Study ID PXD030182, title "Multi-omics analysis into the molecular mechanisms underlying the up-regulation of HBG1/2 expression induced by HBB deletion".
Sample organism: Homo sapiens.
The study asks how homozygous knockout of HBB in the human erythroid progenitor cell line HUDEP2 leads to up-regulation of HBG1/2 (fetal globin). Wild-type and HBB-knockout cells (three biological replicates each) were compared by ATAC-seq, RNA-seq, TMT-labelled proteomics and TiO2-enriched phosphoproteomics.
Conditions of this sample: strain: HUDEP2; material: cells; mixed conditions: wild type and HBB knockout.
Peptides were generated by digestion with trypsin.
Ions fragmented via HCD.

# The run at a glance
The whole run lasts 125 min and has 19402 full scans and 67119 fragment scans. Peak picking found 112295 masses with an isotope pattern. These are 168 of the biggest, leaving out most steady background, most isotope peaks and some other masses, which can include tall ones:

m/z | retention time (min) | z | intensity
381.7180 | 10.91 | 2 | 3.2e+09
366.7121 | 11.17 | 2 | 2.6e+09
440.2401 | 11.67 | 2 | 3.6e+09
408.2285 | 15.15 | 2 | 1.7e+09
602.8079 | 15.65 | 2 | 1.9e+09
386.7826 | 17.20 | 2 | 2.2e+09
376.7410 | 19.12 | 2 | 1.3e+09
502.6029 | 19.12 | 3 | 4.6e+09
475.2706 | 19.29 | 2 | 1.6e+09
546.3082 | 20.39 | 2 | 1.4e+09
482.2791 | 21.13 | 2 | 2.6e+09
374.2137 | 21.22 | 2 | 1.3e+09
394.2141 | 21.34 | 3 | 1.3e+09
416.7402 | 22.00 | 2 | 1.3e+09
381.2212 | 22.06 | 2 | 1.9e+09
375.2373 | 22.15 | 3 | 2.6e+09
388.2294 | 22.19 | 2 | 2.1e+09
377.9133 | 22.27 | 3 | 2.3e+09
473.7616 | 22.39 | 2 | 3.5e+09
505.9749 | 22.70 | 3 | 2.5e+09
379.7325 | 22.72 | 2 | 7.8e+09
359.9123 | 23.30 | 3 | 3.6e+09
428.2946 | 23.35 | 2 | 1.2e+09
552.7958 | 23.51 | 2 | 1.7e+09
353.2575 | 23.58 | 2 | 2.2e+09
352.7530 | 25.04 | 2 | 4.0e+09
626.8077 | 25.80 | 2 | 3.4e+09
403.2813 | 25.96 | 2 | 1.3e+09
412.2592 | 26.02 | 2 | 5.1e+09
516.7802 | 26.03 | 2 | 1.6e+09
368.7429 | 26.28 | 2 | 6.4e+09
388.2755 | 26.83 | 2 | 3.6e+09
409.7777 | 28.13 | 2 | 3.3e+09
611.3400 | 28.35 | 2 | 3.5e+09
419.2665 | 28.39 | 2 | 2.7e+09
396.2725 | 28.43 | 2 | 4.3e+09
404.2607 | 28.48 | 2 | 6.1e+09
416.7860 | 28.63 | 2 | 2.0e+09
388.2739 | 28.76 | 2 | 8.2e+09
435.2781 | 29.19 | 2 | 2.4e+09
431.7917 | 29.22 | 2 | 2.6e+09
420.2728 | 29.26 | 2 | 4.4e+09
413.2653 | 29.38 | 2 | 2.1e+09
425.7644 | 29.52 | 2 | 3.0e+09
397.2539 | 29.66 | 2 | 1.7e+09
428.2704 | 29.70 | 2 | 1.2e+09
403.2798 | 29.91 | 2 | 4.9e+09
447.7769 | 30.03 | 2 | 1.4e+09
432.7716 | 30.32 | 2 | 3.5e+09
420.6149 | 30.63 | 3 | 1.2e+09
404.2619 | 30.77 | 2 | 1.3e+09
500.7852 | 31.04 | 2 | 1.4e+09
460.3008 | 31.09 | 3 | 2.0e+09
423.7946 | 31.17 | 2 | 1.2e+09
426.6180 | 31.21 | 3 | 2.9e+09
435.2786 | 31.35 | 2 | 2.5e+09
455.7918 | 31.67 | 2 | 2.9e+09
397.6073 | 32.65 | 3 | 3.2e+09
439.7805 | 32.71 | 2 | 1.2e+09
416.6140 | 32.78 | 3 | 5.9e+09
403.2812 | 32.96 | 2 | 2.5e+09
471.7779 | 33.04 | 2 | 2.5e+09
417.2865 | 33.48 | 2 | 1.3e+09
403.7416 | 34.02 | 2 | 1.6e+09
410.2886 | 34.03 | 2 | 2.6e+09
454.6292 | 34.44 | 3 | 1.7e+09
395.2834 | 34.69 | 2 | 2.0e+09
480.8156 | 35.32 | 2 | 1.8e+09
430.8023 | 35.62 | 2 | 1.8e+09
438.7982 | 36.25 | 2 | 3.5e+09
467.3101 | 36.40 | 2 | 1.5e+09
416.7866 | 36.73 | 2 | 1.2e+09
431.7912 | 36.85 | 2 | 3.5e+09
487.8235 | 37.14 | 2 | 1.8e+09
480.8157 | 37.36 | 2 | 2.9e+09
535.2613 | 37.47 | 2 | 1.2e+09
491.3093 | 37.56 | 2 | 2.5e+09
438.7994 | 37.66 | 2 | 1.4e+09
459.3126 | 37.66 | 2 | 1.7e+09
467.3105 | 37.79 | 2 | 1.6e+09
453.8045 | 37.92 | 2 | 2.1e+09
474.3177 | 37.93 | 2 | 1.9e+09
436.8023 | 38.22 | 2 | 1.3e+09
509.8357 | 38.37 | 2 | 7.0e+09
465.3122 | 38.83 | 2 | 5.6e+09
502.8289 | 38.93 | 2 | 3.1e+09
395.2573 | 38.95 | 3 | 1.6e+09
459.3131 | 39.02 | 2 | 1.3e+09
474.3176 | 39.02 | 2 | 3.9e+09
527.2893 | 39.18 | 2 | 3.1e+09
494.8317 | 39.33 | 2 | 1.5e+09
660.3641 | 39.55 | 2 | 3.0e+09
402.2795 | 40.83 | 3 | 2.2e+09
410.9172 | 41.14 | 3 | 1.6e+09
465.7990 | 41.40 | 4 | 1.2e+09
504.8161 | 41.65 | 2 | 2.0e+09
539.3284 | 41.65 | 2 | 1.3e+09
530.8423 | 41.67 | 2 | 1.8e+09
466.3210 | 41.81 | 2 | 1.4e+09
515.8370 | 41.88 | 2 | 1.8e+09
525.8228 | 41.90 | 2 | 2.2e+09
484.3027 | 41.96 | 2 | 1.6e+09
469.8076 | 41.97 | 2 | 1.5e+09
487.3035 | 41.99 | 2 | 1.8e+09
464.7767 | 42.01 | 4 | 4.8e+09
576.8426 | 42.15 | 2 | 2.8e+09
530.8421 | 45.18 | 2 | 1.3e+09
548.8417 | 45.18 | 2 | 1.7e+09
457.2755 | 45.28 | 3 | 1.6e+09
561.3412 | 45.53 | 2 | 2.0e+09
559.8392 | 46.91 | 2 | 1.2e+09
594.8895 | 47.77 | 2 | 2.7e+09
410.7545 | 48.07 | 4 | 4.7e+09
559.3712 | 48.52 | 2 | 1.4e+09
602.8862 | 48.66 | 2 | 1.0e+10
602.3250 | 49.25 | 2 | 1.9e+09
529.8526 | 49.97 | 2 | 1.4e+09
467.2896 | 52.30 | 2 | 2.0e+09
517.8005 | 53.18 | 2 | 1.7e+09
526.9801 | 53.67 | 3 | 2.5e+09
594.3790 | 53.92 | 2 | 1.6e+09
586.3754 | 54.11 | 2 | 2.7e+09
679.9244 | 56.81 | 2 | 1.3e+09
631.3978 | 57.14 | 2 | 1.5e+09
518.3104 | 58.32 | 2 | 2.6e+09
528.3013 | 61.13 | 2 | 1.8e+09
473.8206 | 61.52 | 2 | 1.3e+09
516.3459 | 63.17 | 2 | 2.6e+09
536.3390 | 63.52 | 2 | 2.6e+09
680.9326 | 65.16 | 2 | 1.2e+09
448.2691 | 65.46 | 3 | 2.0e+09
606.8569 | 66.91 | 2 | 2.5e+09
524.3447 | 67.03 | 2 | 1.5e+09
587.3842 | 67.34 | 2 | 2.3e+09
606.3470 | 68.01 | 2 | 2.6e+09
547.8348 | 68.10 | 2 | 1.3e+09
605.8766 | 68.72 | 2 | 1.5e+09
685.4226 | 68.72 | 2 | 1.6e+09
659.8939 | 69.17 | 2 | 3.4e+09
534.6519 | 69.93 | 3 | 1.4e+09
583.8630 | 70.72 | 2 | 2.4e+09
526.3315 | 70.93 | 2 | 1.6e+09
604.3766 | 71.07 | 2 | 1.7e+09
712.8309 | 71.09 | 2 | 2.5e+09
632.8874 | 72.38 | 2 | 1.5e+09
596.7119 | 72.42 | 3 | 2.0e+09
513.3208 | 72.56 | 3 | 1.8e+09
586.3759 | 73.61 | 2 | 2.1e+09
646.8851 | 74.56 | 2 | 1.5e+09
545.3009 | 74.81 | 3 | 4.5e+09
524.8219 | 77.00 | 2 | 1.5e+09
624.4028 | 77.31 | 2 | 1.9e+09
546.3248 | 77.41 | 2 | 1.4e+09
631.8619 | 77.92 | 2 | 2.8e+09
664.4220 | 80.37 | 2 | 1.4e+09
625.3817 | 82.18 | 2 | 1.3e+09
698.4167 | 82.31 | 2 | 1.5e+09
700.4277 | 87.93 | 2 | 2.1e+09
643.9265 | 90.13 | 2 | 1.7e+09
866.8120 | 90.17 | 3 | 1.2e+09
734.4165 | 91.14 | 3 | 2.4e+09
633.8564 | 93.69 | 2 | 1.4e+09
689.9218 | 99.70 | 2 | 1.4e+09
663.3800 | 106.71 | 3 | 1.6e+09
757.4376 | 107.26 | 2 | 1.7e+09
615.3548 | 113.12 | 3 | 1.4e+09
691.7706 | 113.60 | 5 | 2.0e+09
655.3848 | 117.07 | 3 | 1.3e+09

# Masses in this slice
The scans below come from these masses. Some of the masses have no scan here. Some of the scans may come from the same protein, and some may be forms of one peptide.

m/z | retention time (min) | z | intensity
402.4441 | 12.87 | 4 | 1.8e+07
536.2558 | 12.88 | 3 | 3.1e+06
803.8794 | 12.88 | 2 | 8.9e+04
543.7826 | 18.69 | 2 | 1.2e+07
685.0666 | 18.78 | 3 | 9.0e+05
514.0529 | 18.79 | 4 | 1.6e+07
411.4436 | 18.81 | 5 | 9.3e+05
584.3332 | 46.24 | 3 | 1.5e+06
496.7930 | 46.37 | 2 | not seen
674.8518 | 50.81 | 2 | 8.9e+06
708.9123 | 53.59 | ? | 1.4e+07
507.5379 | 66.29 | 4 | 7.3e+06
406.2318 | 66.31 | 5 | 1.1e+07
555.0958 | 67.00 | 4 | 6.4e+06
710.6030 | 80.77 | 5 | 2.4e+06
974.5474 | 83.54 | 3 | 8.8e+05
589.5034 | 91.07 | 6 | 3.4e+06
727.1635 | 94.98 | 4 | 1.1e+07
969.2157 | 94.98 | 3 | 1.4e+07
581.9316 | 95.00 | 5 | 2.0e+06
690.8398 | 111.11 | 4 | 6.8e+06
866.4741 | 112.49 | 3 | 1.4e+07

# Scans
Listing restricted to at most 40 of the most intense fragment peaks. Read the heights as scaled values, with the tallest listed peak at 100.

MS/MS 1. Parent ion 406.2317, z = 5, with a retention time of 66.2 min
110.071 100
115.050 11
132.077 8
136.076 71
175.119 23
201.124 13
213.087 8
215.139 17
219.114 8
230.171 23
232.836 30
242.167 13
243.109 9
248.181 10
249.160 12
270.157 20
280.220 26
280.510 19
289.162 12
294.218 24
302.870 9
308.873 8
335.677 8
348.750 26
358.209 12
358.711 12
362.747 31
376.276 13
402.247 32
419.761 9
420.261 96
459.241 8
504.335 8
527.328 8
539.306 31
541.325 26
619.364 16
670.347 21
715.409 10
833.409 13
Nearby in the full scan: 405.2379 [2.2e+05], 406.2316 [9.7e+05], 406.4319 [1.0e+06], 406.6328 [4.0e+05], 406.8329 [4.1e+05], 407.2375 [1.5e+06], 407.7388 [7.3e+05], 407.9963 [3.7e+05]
Peak assignments:
  175.119 y1 +R
  289.162 y2 +N
  402.247 y3 +L
  539.306 y4 +H
  270.157 y4^2+
  670.347 y5 +M
  335.677 y5^2+
  833.409 y6 +Y
  294.218 b1^2+ +(+229.16)-K(+229.16)
  362.747 b2^2+ +H
  242.167 b2^3+
  420.261 b3^2+ +D
  280.510 b3^3+
  541.325 b5^2+ +IE
  110.071 immonium H
  136.076 immonium Y
  230.171 cleaved tag
Possible peptides:
  (+229.16)-K(+229.16)HDIELYMHLNR [0.99]

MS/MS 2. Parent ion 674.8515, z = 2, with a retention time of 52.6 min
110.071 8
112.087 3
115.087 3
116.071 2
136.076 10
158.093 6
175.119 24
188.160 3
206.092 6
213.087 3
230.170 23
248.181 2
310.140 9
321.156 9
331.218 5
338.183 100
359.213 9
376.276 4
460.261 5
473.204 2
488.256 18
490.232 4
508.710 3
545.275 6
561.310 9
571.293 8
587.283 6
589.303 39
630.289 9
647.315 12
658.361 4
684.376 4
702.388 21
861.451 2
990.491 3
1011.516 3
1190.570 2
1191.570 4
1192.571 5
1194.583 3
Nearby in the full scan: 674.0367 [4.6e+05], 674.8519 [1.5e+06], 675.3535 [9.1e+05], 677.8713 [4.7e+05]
Peak assignments:
  175.119 y1 +R
  338.183 y2 +Y
  647.315 y5 +PPD
  861.451 y7 +TI
  990.491 y8 +E
  359.213 b1 +(+229.16)-E
  488.256 b2 +E
  589.303 b3 +T
  702.388 b4 +I
  1011.516 b7 +PPD
  158.093 y1-17
  321.156 y2-17
  630.289 y5-17
  571.293 b3-18
  684.376 b4-18
  331.218 a1
  460.261 a2
  561.310 a3
  213.087 int. PD
  310.140 int. PPD
  473.204 int. PPDY
  112.087 immonium R-17
  136.076 immonium Y
  230.170 cleaved tag
Possible peptides:
  (+229.16)-EETIPPDYR [0.99]

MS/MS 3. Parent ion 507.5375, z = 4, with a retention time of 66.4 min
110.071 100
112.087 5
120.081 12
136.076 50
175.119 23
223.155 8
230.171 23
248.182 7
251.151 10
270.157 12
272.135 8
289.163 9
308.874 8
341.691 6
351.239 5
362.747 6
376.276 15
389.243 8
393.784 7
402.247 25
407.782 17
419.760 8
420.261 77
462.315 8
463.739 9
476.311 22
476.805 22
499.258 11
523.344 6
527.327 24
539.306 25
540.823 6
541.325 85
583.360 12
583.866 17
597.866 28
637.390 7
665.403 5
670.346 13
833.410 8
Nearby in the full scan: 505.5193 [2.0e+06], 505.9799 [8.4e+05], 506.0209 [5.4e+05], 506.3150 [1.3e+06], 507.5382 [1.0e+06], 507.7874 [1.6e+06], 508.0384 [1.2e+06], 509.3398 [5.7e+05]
The same neutral mass as scan 1, at another charge and at about the same time. Shared peaks include that scan's b5^2+, y1, y2, y3, y4, y4^2+, y5 and y6.
Peak assignments:
  175.119 y1 +R
  289.163 y2 +N
  402.247 y3 +L
  539.306 y4 +H
  270.157 y4^2+
  670.346 y5 +M
  833.410 y6 +Y
  362.747 b2^2+ +(+229.16)-K(+229.16)H
  420.261 b3^2+ +D
  476.805 b4^2+ +I
  541.325 b5^2+ +E
  597.866 b6^2+ +L
  272.135 y2-17
  223.155 int. HL-28
  251.151 int. HL
  110.071 immonium H
  112.087 immonium R-17
  136.076 immonium Y
  230.171 cleaved tag
Possible peptides:
  (+229.16)-K(+229.16)HDIELYMHLNR [0.99]

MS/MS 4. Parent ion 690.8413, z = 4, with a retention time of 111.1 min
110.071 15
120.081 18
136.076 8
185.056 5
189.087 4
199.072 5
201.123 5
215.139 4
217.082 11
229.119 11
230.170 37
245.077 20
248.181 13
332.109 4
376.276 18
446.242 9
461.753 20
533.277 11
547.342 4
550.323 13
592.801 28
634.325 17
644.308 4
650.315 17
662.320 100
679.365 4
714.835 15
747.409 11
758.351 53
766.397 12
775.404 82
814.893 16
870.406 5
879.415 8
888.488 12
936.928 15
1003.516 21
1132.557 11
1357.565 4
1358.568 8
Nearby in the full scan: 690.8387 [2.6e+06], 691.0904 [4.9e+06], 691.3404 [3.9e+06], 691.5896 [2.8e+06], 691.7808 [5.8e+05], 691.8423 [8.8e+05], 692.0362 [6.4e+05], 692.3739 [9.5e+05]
Peak assignments:
  376.276 y1 +K[+229.1629]
  550.323 y2 +C[+71.0371]
  679.365 y3 +E
  766.397 y4 +S
  461.753 y5^2+ +R
  592.801 y7^2+ +FD
  650.315 y8^2+ +D
  714.835 y9^2+ +E
  758.351 y10^2+ +S
  814.893 y11^2+ +L
  879.415 y12^2+ +E
  936.928 y13^2+ +D
  446.242 b2 +[+229.1629]-SE
  533.277 b3 +S
  662.320 b4 +E
  775.404 b5 +L
  888.488 b6 +I
  1003.516 b7 +D
  1132.557 b8 +E
  870.406 y12-18^2+
  644.308 b4-18
  634.325 a4
  747.409 a5
  189.087 int. ES-28
  199.072 int. ES-18
  201.123 int. LS
  217.082 int. ES
  229.119 int. ID
  245.077 int. DE
  332.109 int. SED
  120.081 immonium F
  230.170 cleaved tag
Possible peptides:
  [+229.1629]-SESELIDELSEDFDRSEC[+71.0371]K[+229.1629] [0.90]

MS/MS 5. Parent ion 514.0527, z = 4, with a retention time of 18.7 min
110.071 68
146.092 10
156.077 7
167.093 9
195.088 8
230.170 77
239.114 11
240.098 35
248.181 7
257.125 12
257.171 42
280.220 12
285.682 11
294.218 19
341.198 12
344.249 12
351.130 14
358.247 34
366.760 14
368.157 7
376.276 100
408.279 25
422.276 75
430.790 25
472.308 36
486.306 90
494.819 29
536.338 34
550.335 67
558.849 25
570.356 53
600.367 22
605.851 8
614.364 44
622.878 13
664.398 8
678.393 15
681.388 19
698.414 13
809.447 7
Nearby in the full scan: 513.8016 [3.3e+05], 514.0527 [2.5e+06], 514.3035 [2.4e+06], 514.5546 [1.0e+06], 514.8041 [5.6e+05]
Peak assignments:
  376.276 y1 +K(+229.16)
  257.171 y2^2+ +H
  570.356 y3 +G
  285.682 y3^2+
  698.414 y4 +Q
  294.218 b1^2+ +(+229.16)-K(+229.16)
  358.247 b2^2+ +Q
  422.276 b3^2+ +Q
  486.306 b4^2+ +Q
  550.335 b5^2+ +Q
  614.364 b6^2+ +Q
  678.393 b7^2+ +Q
  681.388 y4-17
  341.198 y4-17^2+
  809.447 y5-17
  605.851 b6-17^2+
  167.093 int. GH-28
  195.088 int. GH
  257.125 int. QQ
  110.071 immonium H
  230.170 cleaved tag
Possible peptides:
  (+229.16)-K(+229.16)QQQQQQQGHK(+229.16) [0.99]

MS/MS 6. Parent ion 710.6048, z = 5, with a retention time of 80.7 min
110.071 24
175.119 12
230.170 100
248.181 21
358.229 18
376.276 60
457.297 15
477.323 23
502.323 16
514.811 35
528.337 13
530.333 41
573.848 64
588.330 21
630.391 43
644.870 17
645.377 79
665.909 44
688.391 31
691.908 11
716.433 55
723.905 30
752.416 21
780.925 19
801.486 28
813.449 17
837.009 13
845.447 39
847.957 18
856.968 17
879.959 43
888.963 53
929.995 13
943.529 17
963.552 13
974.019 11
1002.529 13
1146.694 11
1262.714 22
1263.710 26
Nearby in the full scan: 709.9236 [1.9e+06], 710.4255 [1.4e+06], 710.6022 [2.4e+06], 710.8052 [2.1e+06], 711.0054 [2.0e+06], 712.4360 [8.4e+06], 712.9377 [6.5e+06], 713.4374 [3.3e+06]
Peak assignments:
  376.276 y1 +K(+229.16)
  645.377 y4 +PGD
  530.333 y6^2+ +GK(+229.16)
  1146.694 y7 +S
  573.848 y7^2+
  630.391 y8^2+ +I
  665.909 y9^2+ +A
  716.433 y10^2+ +T
  801.486 y12^2+ +GI
  837.009 y13^2+ +A
  457.297 b4^2+
  514.811 b5^2+ +D
  588.330 b6^2+ +M(+15.99)
  644.870 b7^2+ +I
  688.391 b8^2+ +S
  723.905 b9^2+ +A
  752.416 b10^2+ +G
  780.925 b11^2+ +G
  845.447 b12^2+ +E
  888.963 b13^2+ +S
  974.019 b15^2+ +VA
  1002.529 b16^2+ +G
  879.959 b13-18^2+
  502.323 int. SGK(+229.16)
  230.170 cleaved tag
Possible peptides:
  (+229.16)-TK(+229.16)PQDM(+15.99)ISAGGESVAGITAISGK(+229.16)PGDK(+229.16) as its M+1 isotope [0.99]

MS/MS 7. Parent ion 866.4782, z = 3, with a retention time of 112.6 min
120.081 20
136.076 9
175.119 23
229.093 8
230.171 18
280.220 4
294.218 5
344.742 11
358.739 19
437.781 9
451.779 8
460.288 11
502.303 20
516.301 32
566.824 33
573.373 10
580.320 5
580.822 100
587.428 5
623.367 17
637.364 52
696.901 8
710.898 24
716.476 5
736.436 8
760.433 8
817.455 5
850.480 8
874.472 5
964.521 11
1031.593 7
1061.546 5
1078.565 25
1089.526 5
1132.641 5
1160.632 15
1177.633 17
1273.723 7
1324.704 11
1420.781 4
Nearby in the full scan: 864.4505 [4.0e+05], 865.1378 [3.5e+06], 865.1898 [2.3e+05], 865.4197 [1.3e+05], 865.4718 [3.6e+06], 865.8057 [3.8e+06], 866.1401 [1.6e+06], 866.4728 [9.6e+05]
Peak assignments:
  175.119 y1 +R
  460.288 y4 +ATI
  573.373 y5 +L
  736.436 y6 +Y
  850.480 y7 +N
  964.521 y8 +N
  1078.565 y9 +N
  1177.633 y10 +V
  1324.704 y11 +F
  587.428 b1 +(+229.16)-K(+229.16)
  294.218 b1^2+
  716.476 b2 +E
  358.739 b2^2+
  451.779 b3^2+ +W
  1031.593 b4 +E
  516.301 b4^2+
  1160.632 b5 +E
  580.822 b5^2+
  1273.723 b6 +L
  637.364 b6^2+
  1420.781 b7 +F
  710.898 b7^2+
  760.433 b8^2+ +V
  817.455 b9^2+ +N
  874.472 b10^2+ +N
  1061.546 y9-17
  580.320 y10-18^2+
  1132.641 a5
  229.093 int. NN
  120.081 immonium F
  136.076 immonium Y
  230.171 cleaved tag
Possible peptides:
  (+229.16)-K(+229.16)EWEELFVNNNYLATIR [0.99]

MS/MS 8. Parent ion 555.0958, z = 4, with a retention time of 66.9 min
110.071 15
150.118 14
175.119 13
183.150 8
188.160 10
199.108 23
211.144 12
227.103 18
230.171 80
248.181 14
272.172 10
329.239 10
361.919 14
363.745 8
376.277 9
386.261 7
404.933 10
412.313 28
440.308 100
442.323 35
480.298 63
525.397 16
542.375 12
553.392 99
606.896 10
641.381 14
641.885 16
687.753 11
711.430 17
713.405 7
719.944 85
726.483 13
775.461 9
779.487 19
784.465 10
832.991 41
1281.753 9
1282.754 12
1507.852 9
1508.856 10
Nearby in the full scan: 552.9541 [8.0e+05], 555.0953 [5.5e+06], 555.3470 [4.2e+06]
Peak assignments:
  175.119 y1 +R
  272.172 y2 +P
  726.483 y4 +PK(+229.16)
  363.745 y4^2+
  542.375 y5^2+ +K(+229.16)
  361.919 y5^3+
  606.896 y6^2+ +E
  404.933 y6^3+
  719.944 y8^2+ +PE
  480.298 y8^3+
  784.465 y9^2+ +E
  832.991 y10^2+ +P
  440.308 b2 +(+229.16)-PL
  553.392 b3 +L
  779.487 b5 +PE
  711.430 y8-17^2+
  775.461 y9-18^2+
  412.313 a2
  525.397 a3
  183.150 int. LP-28
  199.108 int. PE-28
  211.144 int. LP
  227.103 int. PE
  713.405 int. PEEK(+229.16)
  230.171 cleaved tag
Possible peptides:
  (+229.16)-PLLPEPEEK(+229.16)PK(+229.16)PR [0.99]

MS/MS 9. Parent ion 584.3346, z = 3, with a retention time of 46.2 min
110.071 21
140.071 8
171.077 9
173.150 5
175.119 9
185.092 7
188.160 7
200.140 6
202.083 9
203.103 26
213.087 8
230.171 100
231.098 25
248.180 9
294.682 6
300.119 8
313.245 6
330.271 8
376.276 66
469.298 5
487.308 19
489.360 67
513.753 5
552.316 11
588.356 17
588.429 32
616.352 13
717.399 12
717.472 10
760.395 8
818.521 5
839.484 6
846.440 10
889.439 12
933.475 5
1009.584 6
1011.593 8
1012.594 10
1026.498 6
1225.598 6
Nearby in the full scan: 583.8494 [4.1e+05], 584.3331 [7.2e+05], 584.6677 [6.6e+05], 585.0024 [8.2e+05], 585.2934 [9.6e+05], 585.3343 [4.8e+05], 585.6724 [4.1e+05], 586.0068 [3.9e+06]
Peak assignments:
  376.276 y1 +K(+229.16)
  489.360 y2 +L
  588.429 y3 +V
  717.472 y4 +E
  818.521 y5 +T
  231.098 b2 +TE
  588.356 b3 +K(+229.16)
  294.682 b3^2+
  717.399 b4 +E
  846.440 b5 +E
  933.475 b6 +S
  213.087 b2-18
  203.103 a2
  469.298 int. EK(+229.16)-18
  487.308 int. EK(+229.16)
  616.352 int. EK(+229.16)E
  230.171 cleaved tag
Possible peptides:
  TEK(+229.16)EESTEVLK(+229.16) [0.99]

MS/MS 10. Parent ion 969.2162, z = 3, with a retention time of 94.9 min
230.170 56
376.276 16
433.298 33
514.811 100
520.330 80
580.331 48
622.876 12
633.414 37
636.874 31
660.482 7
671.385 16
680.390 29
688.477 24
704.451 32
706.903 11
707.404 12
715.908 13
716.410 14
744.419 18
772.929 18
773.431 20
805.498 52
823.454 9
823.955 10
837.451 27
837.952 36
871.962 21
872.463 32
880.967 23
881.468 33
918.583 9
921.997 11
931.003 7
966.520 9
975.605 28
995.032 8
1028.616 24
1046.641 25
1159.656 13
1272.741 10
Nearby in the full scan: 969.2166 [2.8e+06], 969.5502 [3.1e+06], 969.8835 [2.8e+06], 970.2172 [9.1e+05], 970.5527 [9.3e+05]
Peak assignments:
  376.276 y1 +K(+229.16)
  433.298 y2 +G
  520.330 y3 +S
  633.414 y4 +I
  704.451 y5 +A
  805.498 y6 +T
  918.583 y7 +I
  975.605 y8 +G
  1046.641 y9 +A
  688.477 b2 +(+229.16)-TK(+229.16)
  1028.616 b5 +PQD
  514.811 b5^2+
  1159.656 b6 +M
  580.331 b6^2+
  1272.741 b7 +I
  636.874 b7^2+
  680.390 b8^2+ +S
  715.908 b9^2+ +A
  744.419 b10^2+ +G
  772.929 b11^2+ +G
  837.451 b12^2+ +E
  880.967 b13^2+ +S
  931.003 y18-17^2+
  671.385 b8-18^2+
  706.903 b9-18^2+
  871.962 b13-18^2+
  660.482 a2
  230.170 cleaved tag
  707.404 b9-18^2+ isotope
  716.410 b9^2+ isotope
  773.431 b11^2+ isotope
  837.952 b12^2+ isotope
  872.463 b13-18^2+ isotope
  881.468 b13^2+ isotope
Possible peptides:
  (+229.16)-TK(+229.16)PQDMISAGGESVAGITAISGK(+229.16) [0.99]

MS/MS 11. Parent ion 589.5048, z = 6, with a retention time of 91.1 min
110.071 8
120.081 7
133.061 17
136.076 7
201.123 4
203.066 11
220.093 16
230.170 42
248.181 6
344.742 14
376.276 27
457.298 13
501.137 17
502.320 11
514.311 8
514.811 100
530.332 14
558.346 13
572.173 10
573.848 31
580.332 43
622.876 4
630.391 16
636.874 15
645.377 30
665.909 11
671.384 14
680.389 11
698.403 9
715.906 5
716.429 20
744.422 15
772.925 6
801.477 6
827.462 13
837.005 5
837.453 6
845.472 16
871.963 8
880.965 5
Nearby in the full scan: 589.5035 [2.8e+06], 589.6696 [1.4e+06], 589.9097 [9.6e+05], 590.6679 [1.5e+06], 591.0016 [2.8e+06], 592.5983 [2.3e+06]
Against scan 10, the neutral mass is about 626.36 Da heavier. Shared peaks include scan 10's b7^2+, b8^2+, b9^2+, b10^2+, b11^2+, b12^2+, b13^2+ and y1.
Peak assignments:
  376.276 y1 +K(+229.16)
  645.377 y4 +PGD
  530.332 y6^2+ +GK(+229.16)
  573.848 y7^2+ +S
  630.391 y8^2+ +I
  665.909 y9^2+ +A
  716.429 y10^2+ +T
  837.005 y13^2+ +AGI
  344.742 b2^2+ +(+229.16)-TK(+229.16)
  457.298 b4^2+ +PQ
  514.811 b5^2+ +D
  580.332 b6^2+ +M
  636.874 b7^2+ +I
  680.389 b8^2+ +S
  715.906 b9^2+ +A
  744.422 b10^2+ +G
  772.925 b11^2+ +G
  837.453 b12^2+ +E
  880.965 b13^2+ +S
  671.384 b8-18^2+
  871.963 b13-18^2+
  201.123 int. IS
  502.320 int. SGK(+229.16)
  698.403 int. K(+229.16)PQD
  230.170 cleaved tag
Possible peptides:
  (+229.16)-TK(+229.16)PQDMISAGGESVAGITAISGK(+229.16)PGDK(+229.16) [0.99]

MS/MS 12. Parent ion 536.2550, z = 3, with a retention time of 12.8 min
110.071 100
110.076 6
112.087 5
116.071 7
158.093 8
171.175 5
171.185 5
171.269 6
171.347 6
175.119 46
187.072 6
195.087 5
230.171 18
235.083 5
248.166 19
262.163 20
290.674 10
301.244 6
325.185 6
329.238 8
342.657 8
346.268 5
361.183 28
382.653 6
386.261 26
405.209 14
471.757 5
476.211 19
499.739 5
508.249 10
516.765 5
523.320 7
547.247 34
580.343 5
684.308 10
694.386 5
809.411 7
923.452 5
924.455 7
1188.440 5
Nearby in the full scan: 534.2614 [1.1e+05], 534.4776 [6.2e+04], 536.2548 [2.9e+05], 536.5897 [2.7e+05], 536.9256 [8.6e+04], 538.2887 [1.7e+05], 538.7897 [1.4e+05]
Peak assignments:
  175.119 y1 +R
  361.183 y3 +AD
  476.211 y4 +D
  547.247 y5 +A
  684.308 y6 +H
  342.657 y6^2+
  329.238 b1 +(+229.16)-V
  386.261 b2 +G
  523.320 b3 +H
  262.163 b3^2+
  580.343 b4 +G
  290.674 b4^2+
  694.386 b5 +N
  809.411 b6 +D
  405.209 b6^2+
  923.452 b7 +N
  158.093 y1-17
  301.244 a1
  187.072 int. AD
  195.087 int. GH
  110.071 immonium H
  112.087 immonium R-17
  230.171 cleaved tag
Possible peptides:
  (+229.16)-VGHGNDNHADADR [0.99]

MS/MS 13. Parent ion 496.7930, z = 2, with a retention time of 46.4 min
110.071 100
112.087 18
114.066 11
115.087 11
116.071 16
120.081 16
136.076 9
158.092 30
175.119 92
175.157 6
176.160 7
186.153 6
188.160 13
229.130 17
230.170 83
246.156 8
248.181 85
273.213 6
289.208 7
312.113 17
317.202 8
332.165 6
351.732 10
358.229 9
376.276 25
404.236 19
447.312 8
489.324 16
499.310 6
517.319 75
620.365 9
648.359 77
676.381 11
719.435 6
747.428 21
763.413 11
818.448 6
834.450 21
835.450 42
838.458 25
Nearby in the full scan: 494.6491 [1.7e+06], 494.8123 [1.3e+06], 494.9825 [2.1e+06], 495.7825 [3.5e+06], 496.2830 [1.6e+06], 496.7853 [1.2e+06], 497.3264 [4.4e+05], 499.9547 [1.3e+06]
Peak assignments:
  175.119 y1 +R
  246.156 y2 +A
  676.381 y6
  317.202 b1 +(+229.16)-S
  404.236 b2 +S
  517.319 b3 +L
  648.359 b4 +M
  747.428 b5 +V
  158.092 y1-17
  229.130 y2-17
  499.310 b3-18
  289.208 a1
  489.324 a3
  620.365 a4
  719.435 a5
  332.165 int. SLM
  112.087 immonium R-17
  230.170 cleaved tag
Possible peptides:
  (+229.16)-SSLMVAR [0.99]

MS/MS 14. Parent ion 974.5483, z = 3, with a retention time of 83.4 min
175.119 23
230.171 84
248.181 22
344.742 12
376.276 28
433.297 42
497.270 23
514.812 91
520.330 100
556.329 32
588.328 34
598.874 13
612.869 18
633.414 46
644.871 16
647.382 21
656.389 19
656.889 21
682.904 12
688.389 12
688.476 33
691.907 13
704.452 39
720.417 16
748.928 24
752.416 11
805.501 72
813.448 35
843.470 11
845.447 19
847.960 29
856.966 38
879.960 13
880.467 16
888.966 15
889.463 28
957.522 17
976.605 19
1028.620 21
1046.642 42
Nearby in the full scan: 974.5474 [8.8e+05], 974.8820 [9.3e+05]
Relative to scan 10, this peptide measures about 16.00 Da heavier. The peaks in common include scan 10's b5^2+, y1, y2, y3, y4, y5, y6 and y9. Shifted by that mass, divided by the ion's charge: scan 10's b6^2+ to 588.328, b7^2+ to 644.871, b8^2+ to 688.389, b10^2+ to 752.416, b12^2+ to 845.447.
Peak assignments:
  376.276 y1 +K(+229.16)
  433.297 y2 +G
  520.330 y3 +S
  633.414 y4 +I
  704.452 y5 +A
  805.501 y6 +T
  1046.642 y9 +AGI
  688.476 b2 +(+229.16)-TK(+229.16)
  344.742 b2^2+
  1028.620 b5 +PQD
  514.812 b5^2+
  588.328 b6^2+ +M(+15.99)
  644.871 b7^2+ +I
  688.389 b8^2+ +S
  752.416 b10^2+ +AG
  845.447 b12^2+ +GE
  888.966 b13^2+ +S
  879.960 b13-18^2+
  230.171 cleaved tag
  880.467 b13-18^2+ isotope
  889.463 b13^2+ isotope
Possible peptides:
  (+229.16)-TK(+229.16)PQDM(+15.99)ISAGGESVAGITAISGK(+229.16) [0.99]

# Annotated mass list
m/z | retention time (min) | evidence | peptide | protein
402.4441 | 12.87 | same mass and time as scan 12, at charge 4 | (+229.16)-VGHGNDNHADADR | MTMR1
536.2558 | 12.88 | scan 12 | (+229.16)-VGHGNDNHADADR | MTMR1
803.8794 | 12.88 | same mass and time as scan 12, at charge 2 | (+229.16)-VGHGNDNHADADR | MTMR1
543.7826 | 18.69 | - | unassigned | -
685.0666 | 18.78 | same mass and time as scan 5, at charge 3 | (+229.16)-K(+229.16)QQQQQQQGHK(+229.16) | NUCB1
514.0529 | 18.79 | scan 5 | (+229.16)-K(+229.16)QQQQQQQGHK(+229.16) | NUCB1
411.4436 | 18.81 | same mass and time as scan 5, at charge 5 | (+229.16)-K(+229.16)QQQQQQQGHK(+229.16) | NUCB1
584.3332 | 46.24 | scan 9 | TEK(+229.16)EESTEVLK(+229.16) | CAST
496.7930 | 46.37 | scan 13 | (+229.16)-SSLMVAR | AKAP8L
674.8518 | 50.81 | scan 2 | (+229.16)-EETIPPDYR | CAST
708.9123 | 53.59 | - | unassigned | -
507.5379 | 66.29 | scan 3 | (+229.16)-K(+229.16)HDIELYMHLNR | TBC1D5
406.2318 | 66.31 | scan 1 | (+229.16)-K(+229.16)HDIELYMHLNR | TBC1D5
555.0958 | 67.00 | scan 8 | (+229.16)-PLLPEPEEK(+229.16)PK(+229.16)PR | CAST
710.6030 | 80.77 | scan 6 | (+229.16)-TK(+229.16)PQDM(+15.99)ISAGGESVAGITAISGK(+229.16)PGDK(+229.16) as its M+1 isotope | CAST
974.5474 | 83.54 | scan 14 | (+229.16)-TK(+229.16)PQDM(+15.99)ISAGGESVAGITAISGK(+229.16) | CAST
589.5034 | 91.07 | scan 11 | (+229.16)-TK(+229.16)PQDMISAGGESVAGITAISGK(+229.16)PGDK(+229.16) | CAST
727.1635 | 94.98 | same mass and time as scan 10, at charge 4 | (+229.16)-TK(+229.16)PQDMISAGGESVAGITAISGK(+229.16) | CAST
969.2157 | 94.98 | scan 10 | (+229.16)-TK(+229.16)PQDMISAGGESVAGITAISGK(+229.16) | CAST
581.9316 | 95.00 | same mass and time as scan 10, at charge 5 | (+229.16)-TK(+229.16)PQDMISAGGESVAGITAISGK(+229.16) | CAST
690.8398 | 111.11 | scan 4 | [+229.1629]-SESELIDELSEDFDRSEC[+71.0371]K[+229.1629] | CAST
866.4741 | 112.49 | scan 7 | (+229.16)-K(+229.16)EWEELFVNNNYLATIR | TBC1D5

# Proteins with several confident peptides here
- Scans 1, 3 and 7: 2 peptides of TBC1 domain family member 5 (TBC1D5, Q92609). These scans cover residues 57-73 and 311-322 of its 795 residues.
- Scans 2, 4, 6, 8, 9, 10, 11 and 14: 6 peptides of Calpastatin (CAST, P20810). These scans cover residues 101-127, 251-261, 351-382 and 474-482 of its 708 residues.